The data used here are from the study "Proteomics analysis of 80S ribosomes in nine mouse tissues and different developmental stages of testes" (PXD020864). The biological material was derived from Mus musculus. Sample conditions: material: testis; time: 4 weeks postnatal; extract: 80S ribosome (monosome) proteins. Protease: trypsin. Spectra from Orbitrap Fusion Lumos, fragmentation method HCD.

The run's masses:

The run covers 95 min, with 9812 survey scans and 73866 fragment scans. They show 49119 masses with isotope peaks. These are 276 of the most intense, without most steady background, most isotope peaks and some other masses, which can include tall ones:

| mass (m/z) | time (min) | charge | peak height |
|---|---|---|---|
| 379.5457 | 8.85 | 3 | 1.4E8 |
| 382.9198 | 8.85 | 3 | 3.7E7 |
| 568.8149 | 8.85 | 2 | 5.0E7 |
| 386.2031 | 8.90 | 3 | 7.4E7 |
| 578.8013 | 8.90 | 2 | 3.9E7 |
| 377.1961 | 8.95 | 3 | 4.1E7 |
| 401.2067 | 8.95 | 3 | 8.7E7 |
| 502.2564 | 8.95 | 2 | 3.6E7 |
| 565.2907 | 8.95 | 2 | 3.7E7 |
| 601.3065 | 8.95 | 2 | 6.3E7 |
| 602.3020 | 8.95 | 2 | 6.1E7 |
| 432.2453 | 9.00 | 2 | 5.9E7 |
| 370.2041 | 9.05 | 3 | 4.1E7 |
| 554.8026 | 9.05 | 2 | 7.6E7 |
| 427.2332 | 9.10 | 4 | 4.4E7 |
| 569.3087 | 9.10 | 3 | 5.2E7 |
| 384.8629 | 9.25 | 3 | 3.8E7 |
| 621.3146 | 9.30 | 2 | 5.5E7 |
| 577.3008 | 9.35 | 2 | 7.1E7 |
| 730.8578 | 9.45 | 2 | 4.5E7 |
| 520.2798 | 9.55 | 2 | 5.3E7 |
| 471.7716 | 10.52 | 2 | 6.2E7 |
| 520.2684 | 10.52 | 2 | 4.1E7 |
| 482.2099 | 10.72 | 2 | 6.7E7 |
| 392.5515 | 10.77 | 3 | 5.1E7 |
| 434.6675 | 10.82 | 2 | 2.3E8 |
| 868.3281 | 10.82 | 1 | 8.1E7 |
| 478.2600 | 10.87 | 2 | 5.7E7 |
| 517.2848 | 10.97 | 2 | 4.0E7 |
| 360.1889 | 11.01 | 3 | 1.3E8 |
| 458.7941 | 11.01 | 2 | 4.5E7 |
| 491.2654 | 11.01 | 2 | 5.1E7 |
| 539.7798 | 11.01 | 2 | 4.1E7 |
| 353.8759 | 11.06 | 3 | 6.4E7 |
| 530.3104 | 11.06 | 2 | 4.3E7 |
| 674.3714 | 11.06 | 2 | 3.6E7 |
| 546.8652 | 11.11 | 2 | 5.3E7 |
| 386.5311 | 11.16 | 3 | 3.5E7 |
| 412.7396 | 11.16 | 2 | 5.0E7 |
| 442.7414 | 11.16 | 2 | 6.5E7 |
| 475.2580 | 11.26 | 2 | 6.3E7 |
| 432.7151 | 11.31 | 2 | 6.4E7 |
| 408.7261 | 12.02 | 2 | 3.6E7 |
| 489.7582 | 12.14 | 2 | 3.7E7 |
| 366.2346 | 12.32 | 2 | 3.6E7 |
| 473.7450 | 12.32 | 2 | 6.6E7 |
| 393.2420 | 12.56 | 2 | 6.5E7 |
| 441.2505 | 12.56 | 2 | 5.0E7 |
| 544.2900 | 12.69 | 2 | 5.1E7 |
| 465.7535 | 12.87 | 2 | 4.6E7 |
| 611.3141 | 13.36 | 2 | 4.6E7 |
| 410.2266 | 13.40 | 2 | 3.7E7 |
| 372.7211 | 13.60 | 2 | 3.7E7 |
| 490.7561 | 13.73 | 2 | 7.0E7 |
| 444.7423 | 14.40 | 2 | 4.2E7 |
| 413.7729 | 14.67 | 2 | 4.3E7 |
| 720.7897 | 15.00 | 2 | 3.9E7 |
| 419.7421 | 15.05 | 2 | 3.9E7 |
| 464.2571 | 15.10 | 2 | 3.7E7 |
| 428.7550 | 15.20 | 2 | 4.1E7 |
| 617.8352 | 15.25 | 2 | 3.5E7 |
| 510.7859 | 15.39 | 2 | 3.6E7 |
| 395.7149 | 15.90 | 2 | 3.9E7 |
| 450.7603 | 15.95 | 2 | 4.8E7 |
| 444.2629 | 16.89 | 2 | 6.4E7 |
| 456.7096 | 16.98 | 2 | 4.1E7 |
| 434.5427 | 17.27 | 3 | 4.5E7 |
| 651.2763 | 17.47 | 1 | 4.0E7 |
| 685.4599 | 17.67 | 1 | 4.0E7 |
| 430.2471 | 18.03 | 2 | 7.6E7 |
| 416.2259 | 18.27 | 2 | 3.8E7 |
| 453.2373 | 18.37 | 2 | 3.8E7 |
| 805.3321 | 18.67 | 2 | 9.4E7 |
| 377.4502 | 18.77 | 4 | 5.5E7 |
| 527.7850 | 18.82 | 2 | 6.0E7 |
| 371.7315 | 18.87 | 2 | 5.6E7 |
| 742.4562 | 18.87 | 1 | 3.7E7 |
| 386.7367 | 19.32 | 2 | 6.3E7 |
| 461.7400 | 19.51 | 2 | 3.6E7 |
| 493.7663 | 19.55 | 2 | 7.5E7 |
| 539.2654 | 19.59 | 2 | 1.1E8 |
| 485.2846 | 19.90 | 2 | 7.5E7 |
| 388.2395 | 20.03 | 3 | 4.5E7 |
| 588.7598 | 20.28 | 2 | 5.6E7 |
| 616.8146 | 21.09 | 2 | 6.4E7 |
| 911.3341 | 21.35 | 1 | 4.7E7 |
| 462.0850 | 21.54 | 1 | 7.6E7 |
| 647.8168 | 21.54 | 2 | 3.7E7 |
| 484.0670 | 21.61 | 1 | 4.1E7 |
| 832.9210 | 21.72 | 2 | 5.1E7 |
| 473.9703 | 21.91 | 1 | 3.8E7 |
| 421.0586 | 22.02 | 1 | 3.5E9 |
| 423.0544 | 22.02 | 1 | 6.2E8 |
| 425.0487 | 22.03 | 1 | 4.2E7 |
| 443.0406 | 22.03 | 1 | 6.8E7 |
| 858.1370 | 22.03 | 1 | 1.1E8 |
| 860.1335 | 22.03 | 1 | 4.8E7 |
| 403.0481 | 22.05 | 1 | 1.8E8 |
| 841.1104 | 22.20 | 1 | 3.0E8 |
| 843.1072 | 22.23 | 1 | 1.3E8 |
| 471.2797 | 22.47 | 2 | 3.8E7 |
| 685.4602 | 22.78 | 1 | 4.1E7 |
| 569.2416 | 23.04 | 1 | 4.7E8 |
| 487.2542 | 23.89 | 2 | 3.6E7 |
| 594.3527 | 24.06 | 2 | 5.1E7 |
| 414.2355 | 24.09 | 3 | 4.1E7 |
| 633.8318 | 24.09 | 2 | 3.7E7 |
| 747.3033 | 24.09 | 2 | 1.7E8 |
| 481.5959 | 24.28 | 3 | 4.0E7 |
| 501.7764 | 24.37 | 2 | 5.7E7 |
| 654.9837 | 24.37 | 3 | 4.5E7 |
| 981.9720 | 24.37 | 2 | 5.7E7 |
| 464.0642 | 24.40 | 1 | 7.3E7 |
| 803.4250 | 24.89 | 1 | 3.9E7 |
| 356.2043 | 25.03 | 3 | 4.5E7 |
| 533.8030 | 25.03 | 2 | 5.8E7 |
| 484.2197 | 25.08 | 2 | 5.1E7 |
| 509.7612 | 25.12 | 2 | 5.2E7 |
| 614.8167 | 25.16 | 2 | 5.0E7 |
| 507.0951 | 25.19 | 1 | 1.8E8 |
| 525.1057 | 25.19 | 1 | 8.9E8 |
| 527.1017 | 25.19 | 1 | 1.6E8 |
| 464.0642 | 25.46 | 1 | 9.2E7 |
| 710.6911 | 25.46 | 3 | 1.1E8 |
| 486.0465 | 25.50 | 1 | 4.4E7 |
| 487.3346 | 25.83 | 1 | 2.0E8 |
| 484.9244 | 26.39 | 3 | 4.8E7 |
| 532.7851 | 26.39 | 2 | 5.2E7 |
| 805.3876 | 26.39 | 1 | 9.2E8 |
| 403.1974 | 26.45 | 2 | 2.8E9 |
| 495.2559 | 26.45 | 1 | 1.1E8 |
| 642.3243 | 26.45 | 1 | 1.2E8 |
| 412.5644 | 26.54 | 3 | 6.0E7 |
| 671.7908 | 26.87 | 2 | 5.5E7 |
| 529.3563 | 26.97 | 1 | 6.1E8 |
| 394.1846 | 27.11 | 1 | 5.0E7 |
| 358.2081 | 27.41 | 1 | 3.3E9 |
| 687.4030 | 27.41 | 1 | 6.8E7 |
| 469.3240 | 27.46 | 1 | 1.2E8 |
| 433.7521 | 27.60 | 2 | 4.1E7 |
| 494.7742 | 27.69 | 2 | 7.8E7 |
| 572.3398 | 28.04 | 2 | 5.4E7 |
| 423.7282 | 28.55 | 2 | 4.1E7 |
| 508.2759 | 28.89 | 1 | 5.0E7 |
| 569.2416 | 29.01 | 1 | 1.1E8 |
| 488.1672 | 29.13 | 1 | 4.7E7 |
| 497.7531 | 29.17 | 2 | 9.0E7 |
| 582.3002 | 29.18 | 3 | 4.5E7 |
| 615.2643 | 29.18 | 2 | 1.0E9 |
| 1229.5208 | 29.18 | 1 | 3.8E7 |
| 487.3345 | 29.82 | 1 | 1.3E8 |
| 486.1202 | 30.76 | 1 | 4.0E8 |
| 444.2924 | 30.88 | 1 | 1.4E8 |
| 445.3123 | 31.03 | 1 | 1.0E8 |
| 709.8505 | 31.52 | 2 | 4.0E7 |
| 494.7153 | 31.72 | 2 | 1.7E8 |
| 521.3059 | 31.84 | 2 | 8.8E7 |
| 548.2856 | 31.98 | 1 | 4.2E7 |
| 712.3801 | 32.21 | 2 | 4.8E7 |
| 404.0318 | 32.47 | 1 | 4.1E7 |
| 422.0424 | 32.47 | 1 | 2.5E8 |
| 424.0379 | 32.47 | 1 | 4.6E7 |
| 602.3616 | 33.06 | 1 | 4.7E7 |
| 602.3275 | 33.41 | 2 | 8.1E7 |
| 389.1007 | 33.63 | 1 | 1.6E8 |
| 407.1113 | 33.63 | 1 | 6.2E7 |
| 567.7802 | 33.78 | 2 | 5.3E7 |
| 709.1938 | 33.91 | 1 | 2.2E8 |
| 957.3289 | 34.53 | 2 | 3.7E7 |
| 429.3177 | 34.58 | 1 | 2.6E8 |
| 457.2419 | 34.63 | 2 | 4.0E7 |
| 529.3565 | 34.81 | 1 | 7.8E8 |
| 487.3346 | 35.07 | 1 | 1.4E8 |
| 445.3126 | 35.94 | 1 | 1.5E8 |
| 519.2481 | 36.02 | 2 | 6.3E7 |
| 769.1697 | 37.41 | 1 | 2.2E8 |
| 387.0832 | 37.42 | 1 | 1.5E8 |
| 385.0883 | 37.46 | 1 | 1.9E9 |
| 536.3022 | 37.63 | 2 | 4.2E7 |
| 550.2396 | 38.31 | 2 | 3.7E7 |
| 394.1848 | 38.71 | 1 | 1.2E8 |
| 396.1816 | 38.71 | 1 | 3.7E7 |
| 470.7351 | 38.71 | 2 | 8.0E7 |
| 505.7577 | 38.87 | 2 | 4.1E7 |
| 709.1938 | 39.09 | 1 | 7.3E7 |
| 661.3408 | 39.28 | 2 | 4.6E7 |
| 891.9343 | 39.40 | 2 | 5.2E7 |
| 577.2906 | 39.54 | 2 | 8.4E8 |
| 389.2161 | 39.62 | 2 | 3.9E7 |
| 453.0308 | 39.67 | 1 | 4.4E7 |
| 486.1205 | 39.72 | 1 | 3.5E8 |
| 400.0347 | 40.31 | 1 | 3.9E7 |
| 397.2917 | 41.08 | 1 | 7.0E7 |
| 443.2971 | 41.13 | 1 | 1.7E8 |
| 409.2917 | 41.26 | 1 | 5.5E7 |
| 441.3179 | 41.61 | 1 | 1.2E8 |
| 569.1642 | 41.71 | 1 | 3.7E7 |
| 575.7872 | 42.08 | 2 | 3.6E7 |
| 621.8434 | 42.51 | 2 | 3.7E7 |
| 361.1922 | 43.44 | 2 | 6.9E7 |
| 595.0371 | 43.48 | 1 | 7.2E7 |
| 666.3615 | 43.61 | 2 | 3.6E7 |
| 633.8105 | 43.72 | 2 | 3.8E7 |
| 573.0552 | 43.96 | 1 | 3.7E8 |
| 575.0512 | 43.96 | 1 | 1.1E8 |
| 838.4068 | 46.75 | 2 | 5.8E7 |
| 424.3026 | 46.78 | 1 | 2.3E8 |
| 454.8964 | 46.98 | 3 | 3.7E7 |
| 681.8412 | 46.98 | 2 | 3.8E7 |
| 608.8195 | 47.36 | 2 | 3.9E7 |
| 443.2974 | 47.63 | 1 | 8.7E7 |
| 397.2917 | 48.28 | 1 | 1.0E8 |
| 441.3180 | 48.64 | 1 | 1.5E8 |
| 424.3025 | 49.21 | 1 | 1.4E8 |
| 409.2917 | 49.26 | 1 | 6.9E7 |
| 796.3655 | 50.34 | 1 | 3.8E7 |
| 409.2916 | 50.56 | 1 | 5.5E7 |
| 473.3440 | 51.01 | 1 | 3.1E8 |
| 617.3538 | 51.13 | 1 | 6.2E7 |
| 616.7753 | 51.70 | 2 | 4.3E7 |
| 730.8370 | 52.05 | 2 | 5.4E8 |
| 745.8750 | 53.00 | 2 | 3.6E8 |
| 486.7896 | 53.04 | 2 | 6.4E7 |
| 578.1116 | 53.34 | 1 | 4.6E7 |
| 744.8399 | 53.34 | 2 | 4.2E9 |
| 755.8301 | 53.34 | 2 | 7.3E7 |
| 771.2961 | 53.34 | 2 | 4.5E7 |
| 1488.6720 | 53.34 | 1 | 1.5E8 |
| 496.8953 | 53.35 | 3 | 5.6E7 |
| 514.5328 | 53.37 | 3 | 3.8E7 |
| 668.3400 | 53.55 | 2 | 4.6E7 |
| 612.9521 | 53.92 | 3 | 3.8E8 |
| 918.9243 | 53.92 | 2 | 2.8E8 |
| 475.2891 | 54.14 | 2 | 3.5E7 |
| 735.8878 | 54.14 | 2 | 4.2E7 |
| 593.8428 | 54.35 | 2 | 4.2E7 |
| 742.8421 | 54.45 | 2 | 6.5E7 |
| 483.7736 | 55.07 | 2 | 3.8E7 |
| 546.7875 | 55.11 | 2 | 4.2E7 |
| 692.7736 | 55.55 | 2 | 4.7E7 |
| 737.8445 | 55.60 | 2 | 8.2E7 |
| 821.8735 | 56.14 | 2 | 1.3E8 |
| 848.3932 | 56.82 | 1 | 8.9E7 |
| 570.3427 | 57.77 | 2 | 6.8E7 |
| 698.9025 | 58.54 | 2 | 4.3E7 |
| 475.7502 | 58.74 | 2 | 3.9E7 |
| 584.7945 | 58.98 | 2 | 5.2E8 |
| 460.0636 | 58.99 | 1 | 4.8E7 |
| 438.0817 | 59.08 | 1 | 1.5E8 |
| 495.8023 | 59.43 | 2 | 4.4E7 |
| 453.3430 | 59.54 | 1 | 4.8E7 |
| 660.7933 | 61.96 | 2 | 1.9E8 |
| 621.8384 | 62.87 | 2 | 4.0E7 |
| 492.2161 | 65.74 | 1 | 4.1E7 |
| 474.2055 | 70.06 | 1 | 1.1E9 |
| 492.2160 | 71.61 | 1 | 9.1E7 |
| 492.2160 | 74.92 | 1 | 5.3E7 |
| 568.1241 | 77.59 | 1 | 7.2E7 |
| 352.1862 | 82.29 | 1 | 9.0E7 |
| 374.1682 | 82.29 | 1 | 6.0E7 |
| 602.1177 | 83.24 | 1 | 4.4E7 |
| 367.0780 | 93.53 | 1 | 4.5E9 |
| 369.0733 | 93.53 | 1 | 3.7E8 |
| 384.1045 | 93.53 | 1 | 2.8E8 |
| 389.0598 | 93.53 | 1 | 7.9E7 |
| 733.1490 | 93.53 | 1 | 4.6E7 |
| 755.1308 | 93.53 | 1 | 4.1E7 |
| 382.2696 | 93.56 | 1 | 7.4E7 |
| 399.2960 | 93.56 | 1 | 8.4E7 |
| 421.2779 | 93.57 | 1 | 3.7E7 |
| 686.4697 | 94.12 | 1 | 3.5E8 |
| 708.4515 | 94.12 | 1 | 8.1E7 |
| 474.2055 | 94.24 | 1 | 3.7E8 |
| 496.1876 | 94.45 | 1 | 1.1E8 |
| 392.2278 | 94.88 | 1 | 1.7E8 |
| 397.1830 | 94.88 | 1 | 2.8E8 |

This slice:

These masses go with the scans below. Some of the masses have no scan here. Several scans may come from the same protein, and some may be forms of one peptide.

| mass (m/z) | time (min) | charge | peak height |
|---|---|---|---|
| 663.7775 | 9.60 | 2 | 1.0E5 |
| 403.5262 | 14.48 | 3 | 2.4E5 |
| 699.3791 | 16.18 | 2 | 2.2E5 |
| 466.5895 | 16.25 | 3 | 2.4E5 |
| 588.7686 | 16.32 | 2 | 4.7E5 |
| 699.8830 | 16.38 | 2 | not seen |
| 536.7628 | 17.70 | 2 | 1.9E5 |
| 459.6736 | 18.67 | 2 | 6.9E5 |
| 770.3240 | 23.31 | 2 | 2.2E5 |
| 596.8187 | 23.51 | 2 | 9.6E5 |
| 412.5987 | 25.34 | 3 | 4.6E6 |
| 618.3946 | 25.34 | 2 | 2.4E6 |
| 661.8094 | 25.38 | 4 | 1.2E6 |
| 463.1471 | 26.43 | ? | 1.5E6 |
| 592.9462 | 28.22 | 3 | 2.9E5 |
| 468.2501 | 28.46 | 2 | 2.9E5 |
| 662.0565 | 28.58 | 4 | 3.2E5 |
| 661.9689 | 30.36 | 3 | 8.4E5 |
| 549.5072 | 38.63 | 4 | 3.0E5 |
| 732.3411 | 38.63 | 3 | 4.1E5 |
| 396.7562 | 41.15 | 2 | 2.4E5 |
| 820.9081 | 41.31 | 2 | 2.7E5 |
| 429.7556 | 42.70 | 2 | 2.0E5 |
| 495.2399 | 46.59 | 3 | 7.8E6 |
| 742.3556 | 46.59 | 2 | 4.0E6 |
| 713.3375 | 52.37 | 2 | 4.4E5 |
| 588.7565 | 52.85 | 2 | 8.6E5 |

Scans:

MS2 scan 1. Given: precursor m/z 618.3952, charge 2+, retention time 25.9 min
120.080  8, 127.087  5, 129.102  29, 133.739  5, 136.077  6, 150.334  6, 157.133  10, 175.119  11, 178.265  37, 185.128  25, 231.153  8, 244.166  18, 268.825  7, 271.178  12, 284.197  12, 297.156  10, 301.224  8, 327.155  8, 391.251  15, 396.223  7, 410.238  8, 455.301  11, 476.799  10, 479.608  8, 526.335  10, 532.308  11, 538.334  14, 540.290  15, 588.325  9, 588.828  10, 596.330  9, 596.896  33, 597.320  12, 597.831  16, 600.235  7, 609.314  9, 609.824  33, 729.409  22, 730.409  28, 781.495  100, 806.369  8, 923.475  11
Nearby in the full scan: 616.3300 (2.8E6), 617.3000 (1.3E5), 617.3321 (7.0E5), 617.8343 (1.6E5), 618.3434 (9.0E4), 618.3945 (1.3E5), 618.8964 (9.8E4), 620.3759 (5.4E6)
Best candidate: ALVK[Carbamyl]PQAIKPK - 0.40
Protein: Large ribosomal subunit protein eL29 (Rpl29, P47915), if the peptide is right
Assigned peaks:
y1-H2O: 129.102
a2: 157.133
b2: 185.128
y2: 244.166
b3: 284.197
internal PQA: 297.156
y7++: 391.251
internal PQAI: 410.238
b4: 455.301
y8++: 476.799
y9++: 526.335
internal PQAIK: 538.334
y7: 781.495

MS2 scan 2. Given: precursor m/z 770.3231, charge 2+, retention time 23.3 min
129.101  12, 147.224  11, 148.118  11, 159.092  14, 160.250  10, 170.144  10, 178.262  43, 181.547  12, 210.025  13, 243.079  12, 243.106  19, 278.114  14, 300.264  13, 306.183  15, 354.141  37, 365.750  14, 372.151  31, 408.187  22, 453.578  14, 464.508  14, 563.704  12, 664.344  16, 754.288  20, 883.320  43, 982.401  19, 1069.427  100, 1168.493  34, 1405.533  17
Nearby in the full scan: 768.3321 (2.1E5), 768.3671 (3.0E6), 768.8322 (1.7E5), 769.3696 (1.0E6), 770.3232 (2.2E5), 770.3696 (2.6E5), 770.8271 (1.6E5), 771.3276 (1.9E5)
Best candidate: ENQVSVEC[Carbamidomethyl]DATC[Carbamidomethyl]K - 0.99
Protein: Nuclear transcription factor, X-box binding-like 1 (Nfxl1, E9Q8I7)
Assigned peaks:
y1-H2O: 129.101
internal NQ: 243.106
b3-H2O: 354.141
b3: 372.151
y3: 408.187
y6: 754.288
y7: 883.320
y8: 982.401
y9: 1069.427
y10: 1168.493

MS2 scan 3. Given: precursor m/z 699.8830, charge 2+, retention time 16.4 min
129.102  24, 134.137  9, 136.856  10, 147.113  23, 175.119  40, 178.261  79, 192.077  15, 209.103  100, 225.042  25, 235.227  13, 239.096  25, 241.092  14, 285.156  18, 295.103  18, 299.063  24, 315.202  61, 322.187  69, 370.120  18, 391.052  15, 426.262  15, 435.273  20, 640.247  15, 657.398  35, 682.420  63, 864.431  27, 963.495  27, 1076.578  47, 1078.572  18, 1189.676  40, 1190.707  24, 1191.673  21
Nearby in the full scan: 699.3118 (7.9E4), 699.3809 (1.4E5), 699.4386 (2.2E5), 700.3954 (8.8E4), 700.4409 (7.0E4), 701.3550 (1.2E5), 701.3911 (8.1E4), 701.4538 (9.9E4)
Best candidate: AHLIVANGMTDKK via the M+1 peak - 0.90
Protein: Very long chain fatty acid elongase 2 (Elovl2, Q9JLJ4)
Assigned peaks:
y1-H2O: 129.102
y1: 147.113
b2: 209.103
internal VAN: 285.156
b3: 322.187
b4: 435.273
y8: 864.431
y9: 963.495
y10: 1076.578
y11: 1189.676

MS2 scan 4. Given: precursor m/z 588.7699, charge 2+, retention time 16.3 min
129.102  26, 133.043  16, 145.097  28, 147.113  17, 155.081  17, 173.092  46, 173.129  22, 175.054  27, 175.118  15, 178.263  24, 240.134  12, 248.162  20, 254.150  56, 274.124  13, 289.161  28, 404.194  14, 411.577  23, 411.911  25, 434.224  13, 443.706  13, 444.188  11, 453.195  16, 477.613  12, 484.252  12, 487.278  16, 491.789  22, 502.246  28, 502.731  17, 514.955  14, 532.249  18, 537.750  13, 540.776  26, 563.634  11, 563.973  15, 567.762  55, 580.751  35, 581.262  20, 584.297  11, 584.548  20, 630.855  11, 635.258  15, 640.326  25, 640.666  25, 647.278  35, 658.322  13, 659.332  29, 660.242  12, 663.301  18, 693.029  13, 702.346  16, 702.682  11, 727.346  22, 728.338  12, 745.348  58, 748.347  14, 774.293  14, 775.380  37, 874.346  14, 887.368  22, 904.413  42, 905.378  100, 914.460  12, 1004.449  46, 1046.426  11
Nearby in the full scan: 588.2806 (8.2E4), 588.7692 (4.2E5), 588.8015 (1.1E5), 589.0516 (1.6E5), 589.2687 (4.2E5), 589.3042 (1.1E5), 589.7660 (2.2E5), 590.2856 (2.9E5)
Best candidate: ATVC[Carbamidomethyl]SSSHTNI - 0.99
Protein: Melanoma-associated antigen B18 (Mageb18, Q8BQR7)
Assigned peaks:
immonium C(cam): 133.043
a2: 145.097
b2-H2O: 155.081
b2: 173.092
b3-H2O: 254.150
y8-H2O++: 444.188
y8++: 453.195
y4: 484.252
y9++: 502.731
y6: 658.322
y7-H2O: 727.346
y7: 745.348
y8-H2O: 887.368
y8: 905.378
y9: 1004.449

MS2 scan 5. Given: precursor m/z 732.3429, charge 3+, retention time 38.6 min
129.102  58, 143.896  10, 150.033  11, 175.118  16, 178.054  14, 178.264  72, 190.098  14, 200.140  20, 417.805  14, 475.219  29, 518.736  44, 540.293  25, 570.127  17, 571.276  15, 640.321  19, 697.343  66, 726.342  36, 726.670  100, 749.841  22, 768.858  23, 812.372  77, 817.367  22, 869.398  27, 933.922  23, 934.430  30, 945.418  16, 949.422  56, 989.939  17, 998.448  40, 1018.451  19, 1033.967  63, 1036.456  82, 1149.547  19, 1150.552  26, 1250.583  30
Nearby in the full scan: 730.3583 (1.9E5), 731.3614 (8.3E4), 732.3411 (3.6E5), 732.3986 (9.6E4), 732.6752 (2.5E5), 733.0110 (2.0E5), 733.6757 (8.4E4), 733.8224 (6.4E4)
Best candidate: KAEESNSAQTLSHDGGFFNR - 0.99
Protein: G kinase-anchoring protein 1 (Gkap1, Q9JMB0)
Assigned peaks:
y1: 175.118
b2: 200.140
y8++: 475.219
y9++: 518.736
b11-H2O++: 571.276
y5: 640.321
y6: 697.343
precursor-H2O+++: 726.342
precursor-NH3+++: 726.670
b14++: 749.841
y14++: 768.858
y7: 812.372
b8: 817.367
y16++: 869.398
y17++: 933.922
y17++ iso1: 934.430
b9: 945.418
y8: 949.422
y18-NH3++: 989.939
y18++: 998.448
y9-H2O: 1018.451
y19++: 1033.967
y9: 1036.456
y10: 1149.547
y10 iso1: 1150.552
y11: 1250.583

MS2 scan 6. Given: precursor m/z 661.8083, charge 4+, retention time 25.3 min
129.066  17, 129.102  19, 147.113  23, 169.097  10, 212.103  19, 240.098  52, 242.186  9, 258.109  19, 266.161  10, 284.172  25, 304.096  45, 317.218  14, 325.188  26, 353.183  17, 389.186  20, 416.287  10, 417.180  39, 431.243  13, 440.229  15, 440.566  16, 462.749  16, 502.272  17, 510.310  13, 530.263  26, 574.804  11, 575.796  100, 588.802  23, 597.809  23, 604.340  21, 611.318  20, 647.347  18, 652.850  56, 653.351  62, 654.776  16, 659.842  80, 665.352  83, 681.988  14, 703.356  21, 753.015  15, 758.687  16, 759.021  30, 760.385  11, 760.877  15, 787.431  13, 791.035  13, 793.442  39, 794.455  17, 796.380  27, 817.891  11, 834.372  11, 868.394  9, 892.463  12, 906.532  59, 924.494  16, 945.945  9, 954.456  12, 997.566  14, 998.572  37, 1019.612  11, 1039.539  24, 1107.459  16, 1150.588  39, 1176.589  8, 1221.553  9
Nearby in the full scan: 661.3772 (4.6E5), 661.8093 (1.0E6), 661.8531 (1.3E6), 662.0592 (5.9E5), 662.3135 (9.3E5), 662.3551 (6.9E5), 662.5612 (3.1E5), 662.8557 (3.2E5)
Best candidate: EQLTEHNGTDNSPAPEHNQEVGLK - 0.99
Protein: G kinase-anchoring protein 1 (Gkap1, Q9JMB0)
Assigned peaks:
y1-H2O: 129.102
y1: 147.113
b2-H2O: 240.098
y2-H2O: 242.186
b2: 258.109
y3: 317.218
b3-H2O: 353.183
y4: 416.287
y12+++: 440.229
y12+++ iso1: 440.566
y8++: 462.749
y10++: 575.796
y11++: 611.318
b12-H2O++: 654.776
y12++: 659.842
y19+++: 681.988
y13++: 703.356
y21+++: 758.687
y21+++ iso1: 759.021
y14++: 760.385
y7: 787.431
y22+++: 796.380
y15++: 817.891
b7-H2O: 834.372
y8: 924.494
y10: 1150.588

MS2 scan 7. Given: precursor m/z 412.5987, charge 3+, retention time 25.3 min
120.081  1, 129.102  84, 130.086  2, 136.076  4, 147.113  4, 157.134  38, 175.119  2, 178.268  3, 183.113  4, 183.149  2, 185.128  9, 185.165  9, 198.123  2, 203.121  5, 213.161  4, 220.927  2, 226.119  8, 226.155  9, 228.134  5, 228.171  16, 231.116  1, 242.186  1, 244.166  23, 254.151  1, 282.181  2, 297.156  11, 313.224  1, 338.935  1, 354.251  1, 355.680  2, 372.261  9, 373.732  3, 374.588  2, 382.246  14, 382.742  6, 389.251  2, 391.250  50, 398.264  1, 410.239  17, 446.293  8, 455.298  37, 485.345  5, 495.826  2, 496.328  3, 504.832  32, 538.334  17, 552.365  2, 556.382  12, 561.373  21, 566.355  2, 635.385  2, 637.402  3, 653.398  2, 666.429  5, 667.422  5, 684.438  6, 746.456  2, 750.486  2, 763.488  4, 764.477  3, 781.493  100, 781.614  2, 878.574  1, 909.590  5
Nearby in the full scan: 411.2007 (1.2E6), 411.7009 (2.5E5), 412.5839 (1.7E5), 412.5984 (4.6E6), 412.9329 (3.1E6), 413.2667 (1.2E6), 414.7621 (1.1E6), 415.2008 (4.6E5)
Best candidate: [Carbamyl]-ALVKPQAIKPK - 0.90
Protein: Large ribosomal subunit protein eL29 (Rpl29, P47915)
Assigned peaks:
y1-H2O: 129.102
y1-NH3: 130.086
y1: 147.113
internal AI-CO: 157.134
internal AI: 185.128
internal LV-CO: 185.165
internal PQ-CO: 198.123
internal LV: 213.161
internal PQ: 226.119
y2-H2O: 226.155
b2: 228.134
internal VK: 228.171
internal IK: 242.186
y2: 244.166
internal PQA: 297.156
internal AIK: 313.224
y3-H2O: 354.251
y3: 372.261
y10+++: 374.588
y7++: 391.250
internal PQAI: 410.239
b4: 455.298
y4: 485.345
y9++: 504.832
internal PQAIK: 538.334
y5: 556.382
y10++: 561.373
internal PQAIKP: 635.385
y6: 684.438
y7: 781.493
y8: 909.590

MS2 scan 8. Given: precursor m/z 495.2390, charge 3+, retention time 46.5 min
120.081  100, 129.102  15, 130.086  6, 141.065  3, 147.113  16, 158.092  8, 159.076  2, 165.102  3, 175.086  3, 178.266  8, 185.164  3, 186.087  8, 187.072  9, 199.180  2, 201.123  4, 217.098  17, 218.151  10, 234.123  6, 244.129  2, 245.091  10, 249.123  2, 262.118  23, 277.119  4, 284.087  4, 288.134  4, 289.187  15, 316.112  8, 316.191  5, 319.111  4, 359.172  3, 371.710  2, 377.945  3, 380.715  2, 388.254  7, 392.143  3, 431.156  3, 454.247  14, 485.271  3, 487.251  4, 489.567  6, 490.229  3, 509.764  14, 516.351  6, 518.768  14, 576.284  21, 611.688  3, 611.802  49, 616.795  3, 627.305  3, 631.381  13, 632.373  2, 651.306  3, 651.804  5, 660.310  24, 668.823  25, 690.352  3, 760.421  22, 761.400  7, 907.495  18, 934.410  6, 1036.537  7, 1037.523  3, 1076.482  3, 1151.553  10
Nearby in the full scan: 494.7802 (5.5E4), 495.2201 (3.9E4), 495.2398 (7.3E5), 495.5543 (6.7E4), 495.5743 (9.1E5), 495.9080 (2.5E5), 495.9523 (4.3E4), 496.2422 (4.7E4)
Best candidate: FNADEFEDKVAAK - 0.99
Protein: Large ribosomal subunit protein uL16-like (Rpl10l, P86048)
Assigned peaks:
immonium F: 120.081
y1-H2O: 129.102
y1-NH3: 130.086
y1: 147.113
internal NA-CO: 158.092
internal AD-CO: 159.076
internal NA: 186.087
internal AD: 187.072
y2-NH3: 201.123
y2: 218.151
a2: 234.123
internal DK: 244.129
b2-NH3: 245.091
internal EF-CO: 249.123
b2: 262.118
internal EF: 277.119
y3: 289.187
internal ADE: 316.112
y6++: 316.191
y7-H2O++: 371.710
y7++: 380.715
y4: 388.254
internal DEF: 392.143
b4-NH3: 431.156
y8++: 454.247
precursor-NH3+++: 489.567
y9-H2O++: 509.764
y5: 516.351
y9++: 518.768
y10++: 576.284
y11++: 611.802
y6: 631.381
y12++: 668.823
y7: 760.421
y8: 907.495
y9: 1036.537
y10: 1151.553

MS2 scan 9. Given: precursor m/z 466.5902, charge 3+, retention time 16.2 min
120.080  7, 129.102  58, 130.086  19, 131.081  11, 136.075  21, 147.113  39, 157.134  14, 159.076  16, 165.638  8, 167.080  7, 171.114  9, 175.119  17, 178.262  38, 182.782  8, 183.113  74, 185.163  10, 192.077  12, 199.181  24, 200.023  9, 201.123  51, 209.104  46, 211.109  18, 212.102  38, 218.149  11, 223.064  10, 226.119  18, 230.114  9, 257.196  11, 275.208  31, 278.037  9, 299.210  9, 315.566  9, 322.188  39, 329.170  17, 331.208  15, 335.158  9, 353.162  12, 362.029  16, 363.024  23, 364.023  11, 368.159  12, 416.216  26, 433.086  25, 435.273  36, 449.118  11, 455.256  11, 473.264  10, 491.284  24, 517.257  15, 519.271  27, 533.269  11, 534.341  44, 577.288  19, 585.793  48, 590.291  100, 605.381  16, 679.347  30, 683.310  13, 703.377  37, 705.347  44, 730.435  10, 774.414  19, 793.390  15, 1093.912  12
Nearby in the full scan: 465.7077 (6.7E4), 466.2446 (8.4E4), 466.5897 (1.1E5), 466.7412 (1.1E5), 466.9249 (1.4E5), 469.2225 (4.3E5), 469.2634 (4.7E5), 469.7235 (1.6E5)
Best candidate: AHLIVANGMTDKK - 0.99
Protein: Very long chain fatty acid elongase 2 (Elovl2, Q9JLJ4)
Assigned peaks:
y1-H2O: 129.102
y1-NH3: 130.086
y1: 147.113
b2: 209.104
y2-H2O: 257.196
y2: 275.208
b3: 322.188
b4: 435.273
y4: 491.284
b5: 534.341
b6: 605.381
y6: 679.347
y7: 793.390

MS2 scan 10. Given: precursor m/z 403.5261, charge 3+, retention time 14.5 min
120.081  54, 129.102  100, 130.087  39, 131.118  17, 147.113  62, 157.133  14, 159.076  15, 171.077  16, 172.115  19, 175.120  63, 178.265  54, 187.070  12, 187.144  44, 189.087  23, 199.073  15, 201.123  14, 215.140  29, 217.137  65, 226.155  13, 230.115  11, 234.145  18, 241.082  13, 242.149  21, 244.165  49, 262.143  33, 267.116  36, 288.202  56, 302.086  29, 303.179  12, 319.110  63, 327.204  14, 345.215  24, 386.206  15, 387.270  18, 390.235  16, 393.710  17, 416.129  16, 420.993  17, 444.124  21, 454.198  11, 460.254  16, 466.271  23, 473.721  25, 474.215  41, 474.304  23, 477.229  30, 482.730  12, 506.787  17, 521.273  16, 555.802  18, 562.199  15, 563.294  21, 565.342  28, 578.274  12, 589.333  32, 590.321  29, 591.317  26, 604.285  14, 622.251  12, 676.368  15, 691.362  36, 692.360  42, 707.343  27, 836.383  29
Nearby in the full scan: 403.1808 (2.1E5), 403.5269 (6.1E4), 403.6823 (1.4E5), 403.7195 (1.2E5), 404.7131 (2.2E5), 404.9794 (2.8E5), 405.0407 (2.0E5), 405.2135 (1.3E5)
Best candidate: MLQEGEMKDK - 0.99
Protein: G kinase-anchoring protein 1 (Gkap1, Q9JMB0)
Assigned peaks:
y1-H2O: 129.102
y1-NH3: 130.087
y1: 147.113
a2: 217.137
y2: 262.143
y3: 390.235
y8-H2O++: 473.721
b8++: 474.215
y8++: 482.730
y4: 521.273
y6: 707.343
y7: 836.383

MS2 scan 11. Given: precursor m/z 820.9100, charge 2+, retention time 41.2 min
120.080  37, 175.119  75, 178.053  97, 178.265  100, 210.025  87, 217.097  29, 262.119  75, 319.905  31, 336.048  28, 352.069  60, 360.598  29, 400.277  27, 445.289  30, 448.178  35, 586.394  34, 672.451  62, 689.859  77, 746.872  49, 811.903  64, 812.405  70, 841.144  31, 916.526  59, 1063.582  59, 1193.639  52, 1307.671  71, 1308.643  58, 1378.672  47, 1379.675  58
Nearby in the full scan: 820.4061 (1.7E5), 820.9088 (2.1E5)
Best candidate: FNADEFEDKVAAKR via the M+1 peak - 0.99
Protein: Large ribosomal subunit protein uL16-like (Rpl10l, P86048)
Assigned peaks:
immonium F: 120.080
y1: 175.119
b2: 262.119
y4: 445.289
b4: 448.178
y6: 672.451
y12++: 689.859
y13++: 746.872
precursor-NH3++: 811.903
precursor-NH3++ iso1: 812.405
y8: 916.526
y9: 1063.582
y11: 1307.671
y12: 1378.672
y12 iso1: 1379.675

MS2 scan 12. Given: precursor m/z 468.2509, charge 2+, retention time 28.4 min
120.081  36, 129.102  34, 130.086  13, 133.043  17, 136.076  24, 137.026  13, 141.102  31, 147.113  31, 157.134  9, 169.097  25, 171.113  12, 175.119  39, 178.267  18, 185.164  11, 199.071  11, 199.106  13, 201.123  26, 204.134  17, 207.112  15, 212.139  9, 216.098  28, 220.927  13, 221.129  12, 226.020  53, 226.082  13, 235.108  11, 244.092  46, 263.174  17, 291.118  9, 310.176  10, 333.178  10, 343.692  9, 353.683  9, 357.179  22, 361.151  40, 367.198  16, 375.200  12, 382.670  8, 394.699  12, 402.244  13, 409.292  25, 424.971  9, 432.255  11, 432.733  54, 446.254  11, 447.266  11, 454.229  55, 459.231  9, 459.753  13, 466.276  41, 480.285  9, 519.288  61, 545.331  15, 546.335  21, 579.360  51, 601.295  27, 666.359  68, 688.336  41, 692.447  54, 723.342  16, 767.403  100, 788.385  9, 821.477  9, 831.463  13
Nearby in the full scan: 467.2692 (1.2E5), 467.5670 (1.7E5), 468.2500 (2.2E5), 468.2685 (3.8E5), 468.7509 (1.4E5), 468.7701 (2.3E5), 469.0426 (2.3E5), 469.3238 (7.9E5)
Best candidate: APTFSASVR - 0.99
Protein: Apoptotic chromatin condensation inducer in the nucleus (Acin1, Q9JIX8)
Assigned peaks:
immonium F: 120.081
a2: 141.102
b2: 169.097
y1: 175.119
y7-H2O++: 375.200
y4: 432.255
y8++: 432.733
y5: 519.288
y6: 666.359
y7: 767.403

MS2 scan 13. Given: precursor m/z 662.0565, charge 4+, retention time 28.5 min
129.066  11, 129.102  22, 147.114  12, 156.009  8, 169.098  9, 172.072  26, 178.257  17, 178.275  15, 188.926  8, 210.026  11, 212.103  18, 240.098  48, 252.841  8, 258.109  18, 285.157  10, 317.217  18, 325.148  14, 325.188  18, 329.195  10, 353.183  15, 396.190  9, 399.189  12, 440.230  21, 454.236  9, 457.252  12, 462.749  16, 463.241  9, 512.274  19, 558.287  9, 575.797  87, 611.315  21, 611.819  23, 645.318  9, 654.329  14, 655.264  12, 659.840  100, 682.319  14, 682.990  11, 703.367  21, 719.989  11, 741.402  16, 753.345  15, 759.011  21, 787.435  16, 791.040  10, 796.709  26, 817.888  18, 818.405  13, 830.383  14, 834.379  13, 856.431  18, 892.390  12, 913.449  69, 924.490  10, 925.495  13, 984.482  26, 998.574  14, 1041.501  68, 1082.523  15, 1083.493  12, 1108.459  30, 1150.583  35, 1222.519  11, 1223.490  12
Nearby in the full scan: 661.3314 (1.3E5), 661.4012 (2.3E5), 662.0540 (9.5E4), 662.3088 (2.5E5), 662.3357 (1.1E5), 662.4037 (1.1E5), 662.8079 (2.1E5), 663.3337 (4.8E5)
Relative to scan 6, this peptide measures about 0.99 Da heavier. The peaks in common include that scan's y8++, y10, y10++, y11++, y12++, y12+++, y13++ and y15++. Shifted by that mass, divided by the ion's charge: scan 6's y19+++ to 682.319, y21+++ to 759.011, y22+++ to 796.709.
Best candidate: EQLTEHN[Deamidated]GTDNSPAPEHNQEVGLK - 0.90
Protein: G kinase-anchoring protein 1 (Gkap1, Q9JMB0)
Assigned peaks:
y1-H2O: 129.102
y1: 147.114
internal PA: 169.098
b2-H2O: 240.098
b2: 258.109
y3: 317.217
b3-H2O: 353.183
y12+++: 440.230
b4-H2O: 454.236
y8++: 462.749
y10++: 575.797
y11++: 611.315
y11++ iso1: 611.819
b12-H2O++: 655.264
y12++: 659.840
y19+++: 682.319
y13++: 703.367
y21+++: 759.011
y7: 787.435
y22+++: 796.709
y15++: 817.888
b8-H2O: 892.390
y8: 924.490
b10-H2O: 1108.459
y10: 1150.583
b11-NH3: 1223.490

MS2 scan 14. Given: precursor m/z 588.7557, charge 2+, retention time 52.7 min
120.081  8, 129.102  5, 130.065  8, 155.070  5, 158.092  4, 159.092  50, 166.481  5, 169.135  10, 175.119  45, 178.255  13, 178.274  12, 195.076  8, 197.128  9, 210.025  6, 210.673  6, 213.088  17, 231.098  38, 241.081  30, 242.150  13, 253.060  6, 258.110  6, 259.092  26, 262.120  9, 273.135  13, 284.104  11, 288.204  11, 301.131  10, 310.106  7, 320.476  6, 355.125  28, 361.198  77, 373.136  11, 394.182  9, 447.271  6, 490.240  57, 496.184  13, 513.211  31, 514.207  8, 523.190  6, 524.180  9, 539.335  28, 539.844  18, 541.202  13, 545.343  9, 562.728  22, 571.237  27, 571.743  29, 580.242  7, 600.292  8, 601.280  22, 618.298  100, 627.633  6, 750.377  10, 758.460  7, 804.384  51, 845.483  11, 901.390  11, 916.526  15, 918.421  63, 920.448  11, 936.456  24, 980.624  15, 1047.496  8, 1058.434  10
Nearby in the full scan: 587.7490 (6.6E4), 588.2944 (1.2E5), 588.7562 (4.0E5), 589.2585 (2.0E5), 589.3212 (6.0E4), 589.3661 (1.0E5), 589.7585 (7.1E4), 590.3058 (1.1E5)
Best candidate: EENWQEWR - 0.99
Protein: G kinase-anchoring protein 1 (Gkap1, Q9JMB0)
Assigned peaks:
y1-NH3: 158.092
immonium W: 159.092
y1: 175.119
a2: 231.098
b2-H2O: 241.081
internal QE: 258.110
b2: 259.092
internal NW-CO: 273.135
internal NW: 301.131
b3-H2O: 355.125
y2: 361.198
b3: 373.136
y5-NH3++: 394.182
y3: 490.240
b4-H2O: 541.202
precursor-NH3++: 580.242
y4-H2O: 600.292
y4: 618.298
y5: 804.384
y6-NH3: 901.390
y6: 918.421

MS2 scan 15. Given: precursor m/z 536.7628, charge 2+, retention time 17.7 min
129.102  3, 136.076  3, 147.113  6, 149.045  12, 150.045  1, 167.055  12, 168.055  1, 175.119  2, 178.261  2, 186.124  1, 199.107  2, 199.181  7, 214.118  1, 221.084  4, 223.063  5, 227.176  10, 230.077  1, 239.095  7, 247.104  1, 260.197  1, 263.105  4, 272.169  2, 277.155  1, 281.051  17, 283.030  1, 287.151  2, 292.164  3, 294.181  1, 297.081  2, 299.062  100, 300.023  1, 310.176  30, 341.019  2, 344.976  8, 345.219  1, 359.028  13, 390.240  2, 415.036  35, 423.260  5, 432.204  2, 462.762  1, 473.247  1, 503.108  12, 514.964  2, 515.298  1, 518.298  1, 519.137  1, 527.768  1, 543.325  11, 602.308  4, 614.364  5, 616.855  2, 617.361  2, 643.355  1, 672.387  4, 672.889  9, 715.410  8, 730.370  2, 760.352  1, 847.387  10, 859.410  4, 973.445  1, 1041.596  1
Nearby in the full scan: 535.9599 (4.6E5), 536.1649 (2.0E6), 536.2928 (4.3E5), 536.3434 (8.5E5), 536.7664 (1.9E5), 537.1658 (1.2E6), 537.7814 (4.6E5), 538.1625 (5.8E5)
Best candidate: VNEQGIC[Carbamidomethyl]PR - 0.90
Protein: E3 ubiquitin-protein ligase TRIM41 (Trim41, Q5NCC3)
Assigned peaks:
y1: 175.119
a2: 186.124
b2: 214.118
y2: 272.169
y3: 432.204
y5: 602.308
y6: 730.370
y7: 859.410
y8: 973.445
Looks chimeric with: DGGQTAPASIR [z=2] - b3 230.077, y5 543.325, y6 614.364, y7 715.410

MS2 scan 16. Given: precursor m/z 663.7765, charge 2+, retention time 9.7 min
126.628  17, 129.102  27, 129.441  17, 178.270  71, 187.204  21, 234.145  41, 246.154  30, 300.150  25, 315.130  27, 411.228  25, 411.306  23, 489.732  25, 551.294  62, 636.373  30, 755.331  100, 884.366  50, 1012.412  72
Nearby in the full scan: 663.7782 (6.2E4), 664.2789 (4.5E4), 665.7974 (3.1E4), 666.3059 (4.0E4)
Best candidate: AGGEQESSMSESK - 0.90
Protein: NK-tumor recognition protein (Nktr, P30415)
Assigned peaks:
y1-H2O: 129.102
y2: 234.145
b4: 315.130
y7: 755.331
y8: 884.366

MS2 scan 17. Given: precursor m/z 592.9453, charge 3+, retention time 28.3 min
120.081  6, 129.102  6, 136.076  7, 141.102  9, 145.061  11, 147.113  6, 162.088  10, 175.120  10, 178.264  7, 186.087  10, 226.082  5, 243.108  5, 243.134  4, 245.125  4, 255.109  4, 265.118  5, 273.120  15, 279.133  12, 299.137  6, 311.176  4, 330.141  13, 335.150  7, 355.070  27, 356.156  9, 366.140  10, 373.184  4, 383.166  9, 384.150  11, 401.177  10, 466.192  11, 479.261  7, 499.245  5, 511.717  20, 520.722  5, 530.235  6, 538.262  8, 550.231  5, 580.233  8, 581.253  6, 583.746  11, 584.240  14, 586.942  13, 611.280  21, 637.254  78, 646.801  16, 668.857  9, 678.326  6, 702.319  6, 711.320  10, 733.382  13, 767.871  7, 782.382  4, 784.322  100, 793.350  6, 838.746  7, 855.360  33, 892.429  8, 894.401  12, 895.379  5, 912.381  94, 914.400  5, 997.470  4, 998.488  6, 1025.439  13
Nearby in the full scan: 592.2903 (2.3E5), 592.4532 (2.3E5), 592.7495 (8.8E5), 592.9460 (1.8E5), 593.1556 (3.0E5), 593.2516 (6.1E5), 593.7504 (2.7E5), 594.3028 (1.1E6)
Best candidate: QNLEAPVMTDKDC[Carbamidomethyl]QK - 0.99
Protein: Probable inactive serine protease 37 (Prss37, Q9DAA4)
Assigned peaks:
y1-H2O: 129.102
y1: 147.113
b2-NH3: 226.082
b2: 243.108
b5-H2O: 538.262
y4: 550.231
precursor-H2O+++: 586.942
y10++: 611.280
y11++: 646.801
y5: 678.326
y12-H2O++: 702.319
y12++: 711.320
y13++: 767.871
y6: 793.350
y7: 894.401
y8: 1025.439

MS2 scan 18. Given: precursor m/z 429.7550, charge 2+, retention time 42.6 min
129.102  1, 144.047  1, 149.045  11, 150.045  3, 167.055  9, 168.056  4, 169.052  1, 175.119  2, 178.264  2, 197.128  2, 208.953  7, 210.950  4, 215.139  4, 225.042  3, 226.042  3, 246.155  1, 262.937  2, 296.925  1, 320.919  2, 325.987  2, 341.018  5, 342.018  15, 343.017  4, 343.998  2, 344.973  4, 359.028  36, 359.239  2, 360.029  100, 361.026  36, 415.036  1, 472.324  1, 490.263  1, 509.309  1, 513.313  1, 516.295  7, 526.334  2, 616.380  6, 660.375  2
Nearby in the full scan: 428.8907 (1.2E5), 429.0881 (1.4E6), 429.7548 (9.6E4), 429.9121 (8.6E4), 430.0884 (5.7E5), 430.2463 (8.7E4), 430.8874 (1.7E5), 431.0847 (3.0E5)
Best candidate: EIGSLLAR - 0.90
Protein: WD repeat-containing protein 35 (Wdr35, Q8BND3)
Assigned peaks:
y1: 175.119
a2: 215.139
y2: 246.155
y3: 359.239
y4: 472.324
y6: 616.380

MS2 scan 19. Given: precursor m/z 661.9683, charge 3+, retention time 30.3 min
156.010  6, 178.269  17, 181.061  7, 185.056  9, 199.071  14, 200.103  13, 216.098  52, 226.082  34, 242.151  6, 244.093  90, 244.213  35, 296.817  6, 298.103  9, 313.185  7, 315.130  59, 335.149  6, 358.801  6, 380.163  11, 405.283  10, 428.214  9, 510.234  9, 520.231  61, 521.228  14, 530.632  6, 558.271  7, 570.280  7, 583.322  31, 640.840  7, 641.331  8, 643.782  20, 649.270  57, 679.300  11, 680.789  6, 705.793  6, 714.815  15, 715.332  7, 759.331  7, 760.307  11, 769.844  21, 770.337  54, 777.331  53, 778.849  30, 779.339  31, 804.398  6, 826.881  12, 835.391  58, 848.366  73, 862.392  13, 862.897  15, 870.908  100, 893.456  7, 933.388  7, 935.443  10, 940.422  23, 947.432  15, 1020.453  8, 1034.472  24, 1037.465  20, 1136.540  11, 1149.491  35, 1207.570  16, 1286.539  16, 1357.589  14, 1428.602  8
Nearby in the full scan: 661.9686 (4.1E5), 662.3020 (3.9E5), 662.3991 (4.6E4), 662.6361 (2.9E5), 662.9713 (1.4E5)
Best candidate: NEAIQAAHDSVAQEGQC[Carbamidomethyl]R - 0.99
Protein: Ubiquitin carboxyl-terminal hydrolase isozyme L1 (Uchl1, Q9R0P9)
Assigned peaks:
internal QA: 200.103
a2: 216.098
b2-H2O: 226.082
internal IQ: 242.151
b2: 244.093
b3-NH3: 298.103
internal AIQ: 313.185
b3: 315.130
y2: 335.149
y6-H2O++: 380.163
b4: 428.214
b10-H2O++: 510.234
y4: 520.231
y11++: 643.782
y5: 649.270
y12++: 679.300
y13++: 714.815
y6-H2O: 759.331
y6-NH3: 760.307
y14-H2O++: 769.844
y14-NH3++: 770.337
y6: 777.331
y14++: 778.849
y15-NH3++: 826.881
y7: 848.366
y16-NH3++: 862.392
y16-NH3++ iso1: 862.897
y16++: 870.908
y17++: 935.443
y8: 947.432
b10-NH3: 1020.453
y9: 1034.472
b10: 1037.465
b11: 1136.540
y10: 1149.491
b12: 1207.570
y11: 1286.539
y12: 1357.589

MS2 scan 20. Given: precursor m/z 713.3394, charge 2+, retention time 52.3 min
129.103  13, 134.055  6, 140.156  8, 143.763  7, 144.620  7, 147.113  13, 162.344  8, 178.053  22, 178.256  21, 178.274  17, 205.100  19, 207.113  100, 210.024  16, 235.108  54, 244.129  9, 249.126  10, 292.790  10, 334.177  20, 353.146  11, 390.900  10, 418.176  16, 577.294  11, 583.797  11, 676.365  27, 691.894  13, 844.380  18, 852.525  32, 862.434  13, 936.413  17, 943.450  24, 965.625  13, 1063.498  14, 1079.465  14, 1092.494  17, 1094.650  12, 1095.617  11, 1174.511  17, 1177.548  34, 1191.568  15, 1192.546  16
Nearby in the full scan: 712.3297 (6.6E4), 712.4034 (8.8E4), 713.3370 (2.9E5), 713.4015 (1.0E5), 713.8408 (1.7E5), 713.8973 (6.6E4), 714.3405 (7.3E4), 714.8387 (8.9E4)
Best candidate: SFVDKVGESNNMV - 0.99
Protein: Vesicle transport protein GOT1B (Golt1b, Q9CR60)
Assigned peaks:
a2: 207.113
b2: 235.108
internal DK: 244.129
y2: 249.126
b3: 334.177
b5: 577.294
b6: 676.365
b8: 862.434
b10: 1063.498
y10: 1092.494
b11: 1177.548
y11: 1191.568

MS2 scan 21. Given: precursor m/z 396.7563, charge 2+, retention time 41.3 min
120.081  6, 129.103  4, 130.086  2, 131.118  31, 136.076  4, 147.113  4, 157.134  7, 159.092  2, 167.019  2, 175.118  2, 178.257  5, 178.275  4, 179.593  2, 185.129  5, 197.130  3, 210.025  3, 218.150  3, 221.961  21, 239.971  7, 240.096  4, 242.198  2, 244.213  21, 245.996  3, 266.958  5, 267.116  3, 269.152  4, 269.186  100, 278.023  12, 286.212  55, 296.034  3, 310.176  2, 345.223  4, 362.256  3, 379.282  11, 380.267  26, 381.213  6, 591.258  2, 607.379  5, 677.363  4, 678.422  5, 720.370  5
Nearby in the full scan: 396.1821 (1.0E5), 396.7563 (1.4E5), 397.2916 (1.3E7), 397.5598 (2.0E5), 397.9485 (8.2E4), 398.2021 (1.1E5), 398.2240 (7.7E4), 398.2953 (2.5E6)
Best candidate: unknown

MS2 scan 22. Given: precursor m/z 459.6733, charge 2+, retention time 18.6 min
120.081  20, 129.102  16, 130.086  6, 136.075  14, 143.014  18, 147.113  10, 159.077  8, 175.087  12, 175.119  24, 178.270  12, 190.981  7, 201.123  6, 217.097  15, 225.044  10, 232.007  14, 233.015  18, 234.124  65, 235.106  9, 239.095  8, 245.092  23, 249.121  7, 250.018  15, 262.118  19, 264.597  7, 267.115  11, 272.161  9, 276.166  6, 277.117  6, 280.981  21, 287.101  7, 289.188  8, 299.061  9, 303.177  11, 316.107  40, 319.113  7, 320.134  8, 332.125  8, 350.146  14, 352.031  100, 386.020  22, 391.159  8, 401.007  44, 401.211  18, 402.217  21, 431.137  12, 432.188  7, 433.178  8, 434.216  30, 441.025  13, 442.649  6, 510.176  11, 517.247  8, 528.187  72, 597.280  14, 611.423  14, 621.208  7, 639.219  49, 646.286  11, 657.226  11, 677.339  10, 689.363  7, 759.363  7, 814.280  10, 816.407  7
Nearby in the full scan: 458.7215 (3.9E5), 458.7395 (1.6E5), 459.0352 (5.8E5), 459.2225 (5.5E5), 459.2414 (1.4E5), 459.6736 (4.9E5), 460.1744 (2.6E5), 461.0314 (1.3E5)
Best candidate: NFEPDHC[Carbamidomethyl] - 0.90
Protein: G kinase-anchoring protein 1 (Gkap1, Q9JMB0)
Assigned peaks:
immonium F: 120.081
a2: 234.124
b2-NH3: 245.092
b2: 262.118
y4++: 264.597
y2: 316.107
internal PDH: 350.146
b3: 391.159
y3: 431.137
y4-H2O: 510.176
y4: 528.187
y5-H2O: 639.219
y5: 657.226

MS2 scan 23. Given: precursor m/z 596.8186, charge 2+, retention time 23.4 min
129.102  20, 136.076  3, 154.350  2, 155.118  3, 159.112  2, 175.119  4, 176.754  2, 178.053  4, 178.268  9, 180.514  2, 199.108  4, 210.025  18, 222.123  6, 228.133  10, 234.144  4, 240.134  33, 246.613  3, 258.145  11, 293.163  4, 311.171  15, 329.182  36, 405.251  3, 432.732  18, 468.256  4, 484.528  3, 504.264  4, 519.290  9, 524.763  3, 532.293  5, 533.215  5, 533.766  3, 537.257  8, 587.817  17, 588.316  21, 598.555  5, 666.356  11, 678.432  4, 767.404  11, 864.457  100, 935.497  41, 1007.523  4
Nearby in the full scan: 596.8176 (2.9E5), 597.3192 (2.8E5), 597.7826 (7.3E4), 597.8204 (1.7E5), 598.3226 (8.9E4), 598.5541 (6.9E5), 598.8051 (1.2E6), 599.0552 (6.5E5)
Relative to scan 12, this peptide measures about 257.14 Da heavier. The peaks in common include scan 12's y1, y5, y6, y7 and y8++.
Best candidate: EKAPTFSASVR - 0.99
Protein: Apoptotic chromatin condensation inducer in the nucleus (Acin1, Q9JIX8)
Assigned peaks:
y1: 175.119
internal PT: 199.108
b2-H2O: 240.134
b2: 258.145
b3-H2O: 311.171
b3: 329.182
y8++: 432.732
y9++: 468.256
y5: 519.290
y10++: 532.293
precursor-H2O++: 587.817
precursor-H2O++ iso1: 588.316
y6: 666.356
y7: 767.404
y8: 864.457
y9: 935.497

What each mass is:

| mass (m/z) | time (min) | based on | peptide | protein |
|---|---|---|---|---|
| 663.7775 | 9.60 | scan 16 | AGGEQESSMSESK | Nktr |
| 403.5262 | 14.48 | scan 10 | MLQEGEMKDK | Gkap1 |
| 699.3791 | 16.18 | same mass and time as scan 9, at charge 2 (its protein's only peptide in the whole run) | AHLIVANGMTDKK | Elovl2 (rests on one peptide) |
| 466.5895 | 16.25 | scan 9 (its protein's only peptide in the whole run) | AHLIVANGMTDKK | Elovl2 (rests on one peptide) |
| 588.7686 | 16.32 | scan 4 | ATVC[Carbamidomethyl]SSSHTNI | Mageb18 |
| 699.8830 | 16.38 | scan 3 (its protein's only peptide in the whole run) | AHLIVANGMTDKK via the M+1 peak | Elovl2 (rests on one peptide) |
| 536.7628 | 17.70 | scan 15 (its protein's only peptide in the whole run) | VNEQGIC[Carbamidomethyl]PR | Trim41 (rests on one peptide) |
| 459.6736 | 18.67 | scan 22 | NFEPDHC[Carbamidomethyl] | Gkap1 |
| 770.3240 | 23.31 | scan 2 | ENQVSVEC[Carbamidomethyl]DATC[Carbamidomethyl]K | Nfxl1 |
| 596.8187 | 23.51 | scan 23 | EKAPTFSASVR | Acin1 |
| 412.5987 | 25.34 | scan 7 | [Carbamyl]-ALVKPQAIKPK | Rpl29 |
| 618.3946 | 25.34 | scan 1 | ALVK[Carbamyl]PQAIKPK (only a guess) | Rpl29, if the peptide is right |
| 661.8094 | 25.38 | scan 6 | EQLTEHNGTDNSPAPEHNQEVGLK | Gkap1 |
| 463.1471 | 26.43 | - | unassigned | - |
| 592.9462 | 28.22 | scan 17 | QNLEAPVMTDKDC[Carbamidomethyl]QK | Prss37 |
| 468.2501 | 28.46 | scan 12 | APTFSASVR | Acin1 |
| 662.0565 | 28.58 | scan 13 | EQLTEHN[Deamidated]GTDNSPAPEHNQEVGLK | Gkap1 |
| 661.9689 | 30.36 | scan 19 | NEAIQAAHDSVAQEGQC[Carbamidomethyl]R | Uchl1 |
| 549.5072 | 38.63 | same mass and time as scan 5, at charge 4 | KAEESNSAQTLSHDGGFFNR | Gkap1 |
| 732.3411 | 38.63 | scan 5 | KAEESNSAQTLSHDGGFFNR | Gkap1 |
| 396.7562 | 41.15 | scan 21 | unassigned | - |
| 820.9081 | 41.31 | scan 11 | FNADEFEDKVAAKR via the M+1 peak | Rpl10l |
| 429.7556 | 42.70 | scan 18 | EIGSLLAR | Wdr35 |
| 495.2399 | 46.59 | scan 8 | FNADEFEDKVAAK | Rpl10l |
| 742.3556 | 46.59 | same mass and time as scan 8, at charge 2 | FNADEFEDKVAAK | Rpl10l |
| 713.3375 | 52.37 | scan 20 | SFVDKVGESNNMV | Golt1b |
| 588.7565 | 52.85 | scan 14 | EENWQEWR | Gkap1 |

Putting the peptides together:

- Scans 5, 6, 10, 13, 14 and 22: 5 peptides of G kinase-anchoring protein 1 (Gkap1, Q9JMB0). These scans cover residues 108-115, 193-212, 228-251, 296-305 and 359-365 of its 366 residues.
- Scans 8 and 11: 2 peptides of Large ribosomal subunit protein uL16-like (Rpl10l, P86048). These scans cover residues 176-189 of its 214 residues.
- Scans 12 and 23: 2 peptides of Apoptotic chromatin condensation inducer in the nucleus (Acin1, Q9JIX8). These scans cover residues 695-705 of its 1338 residues.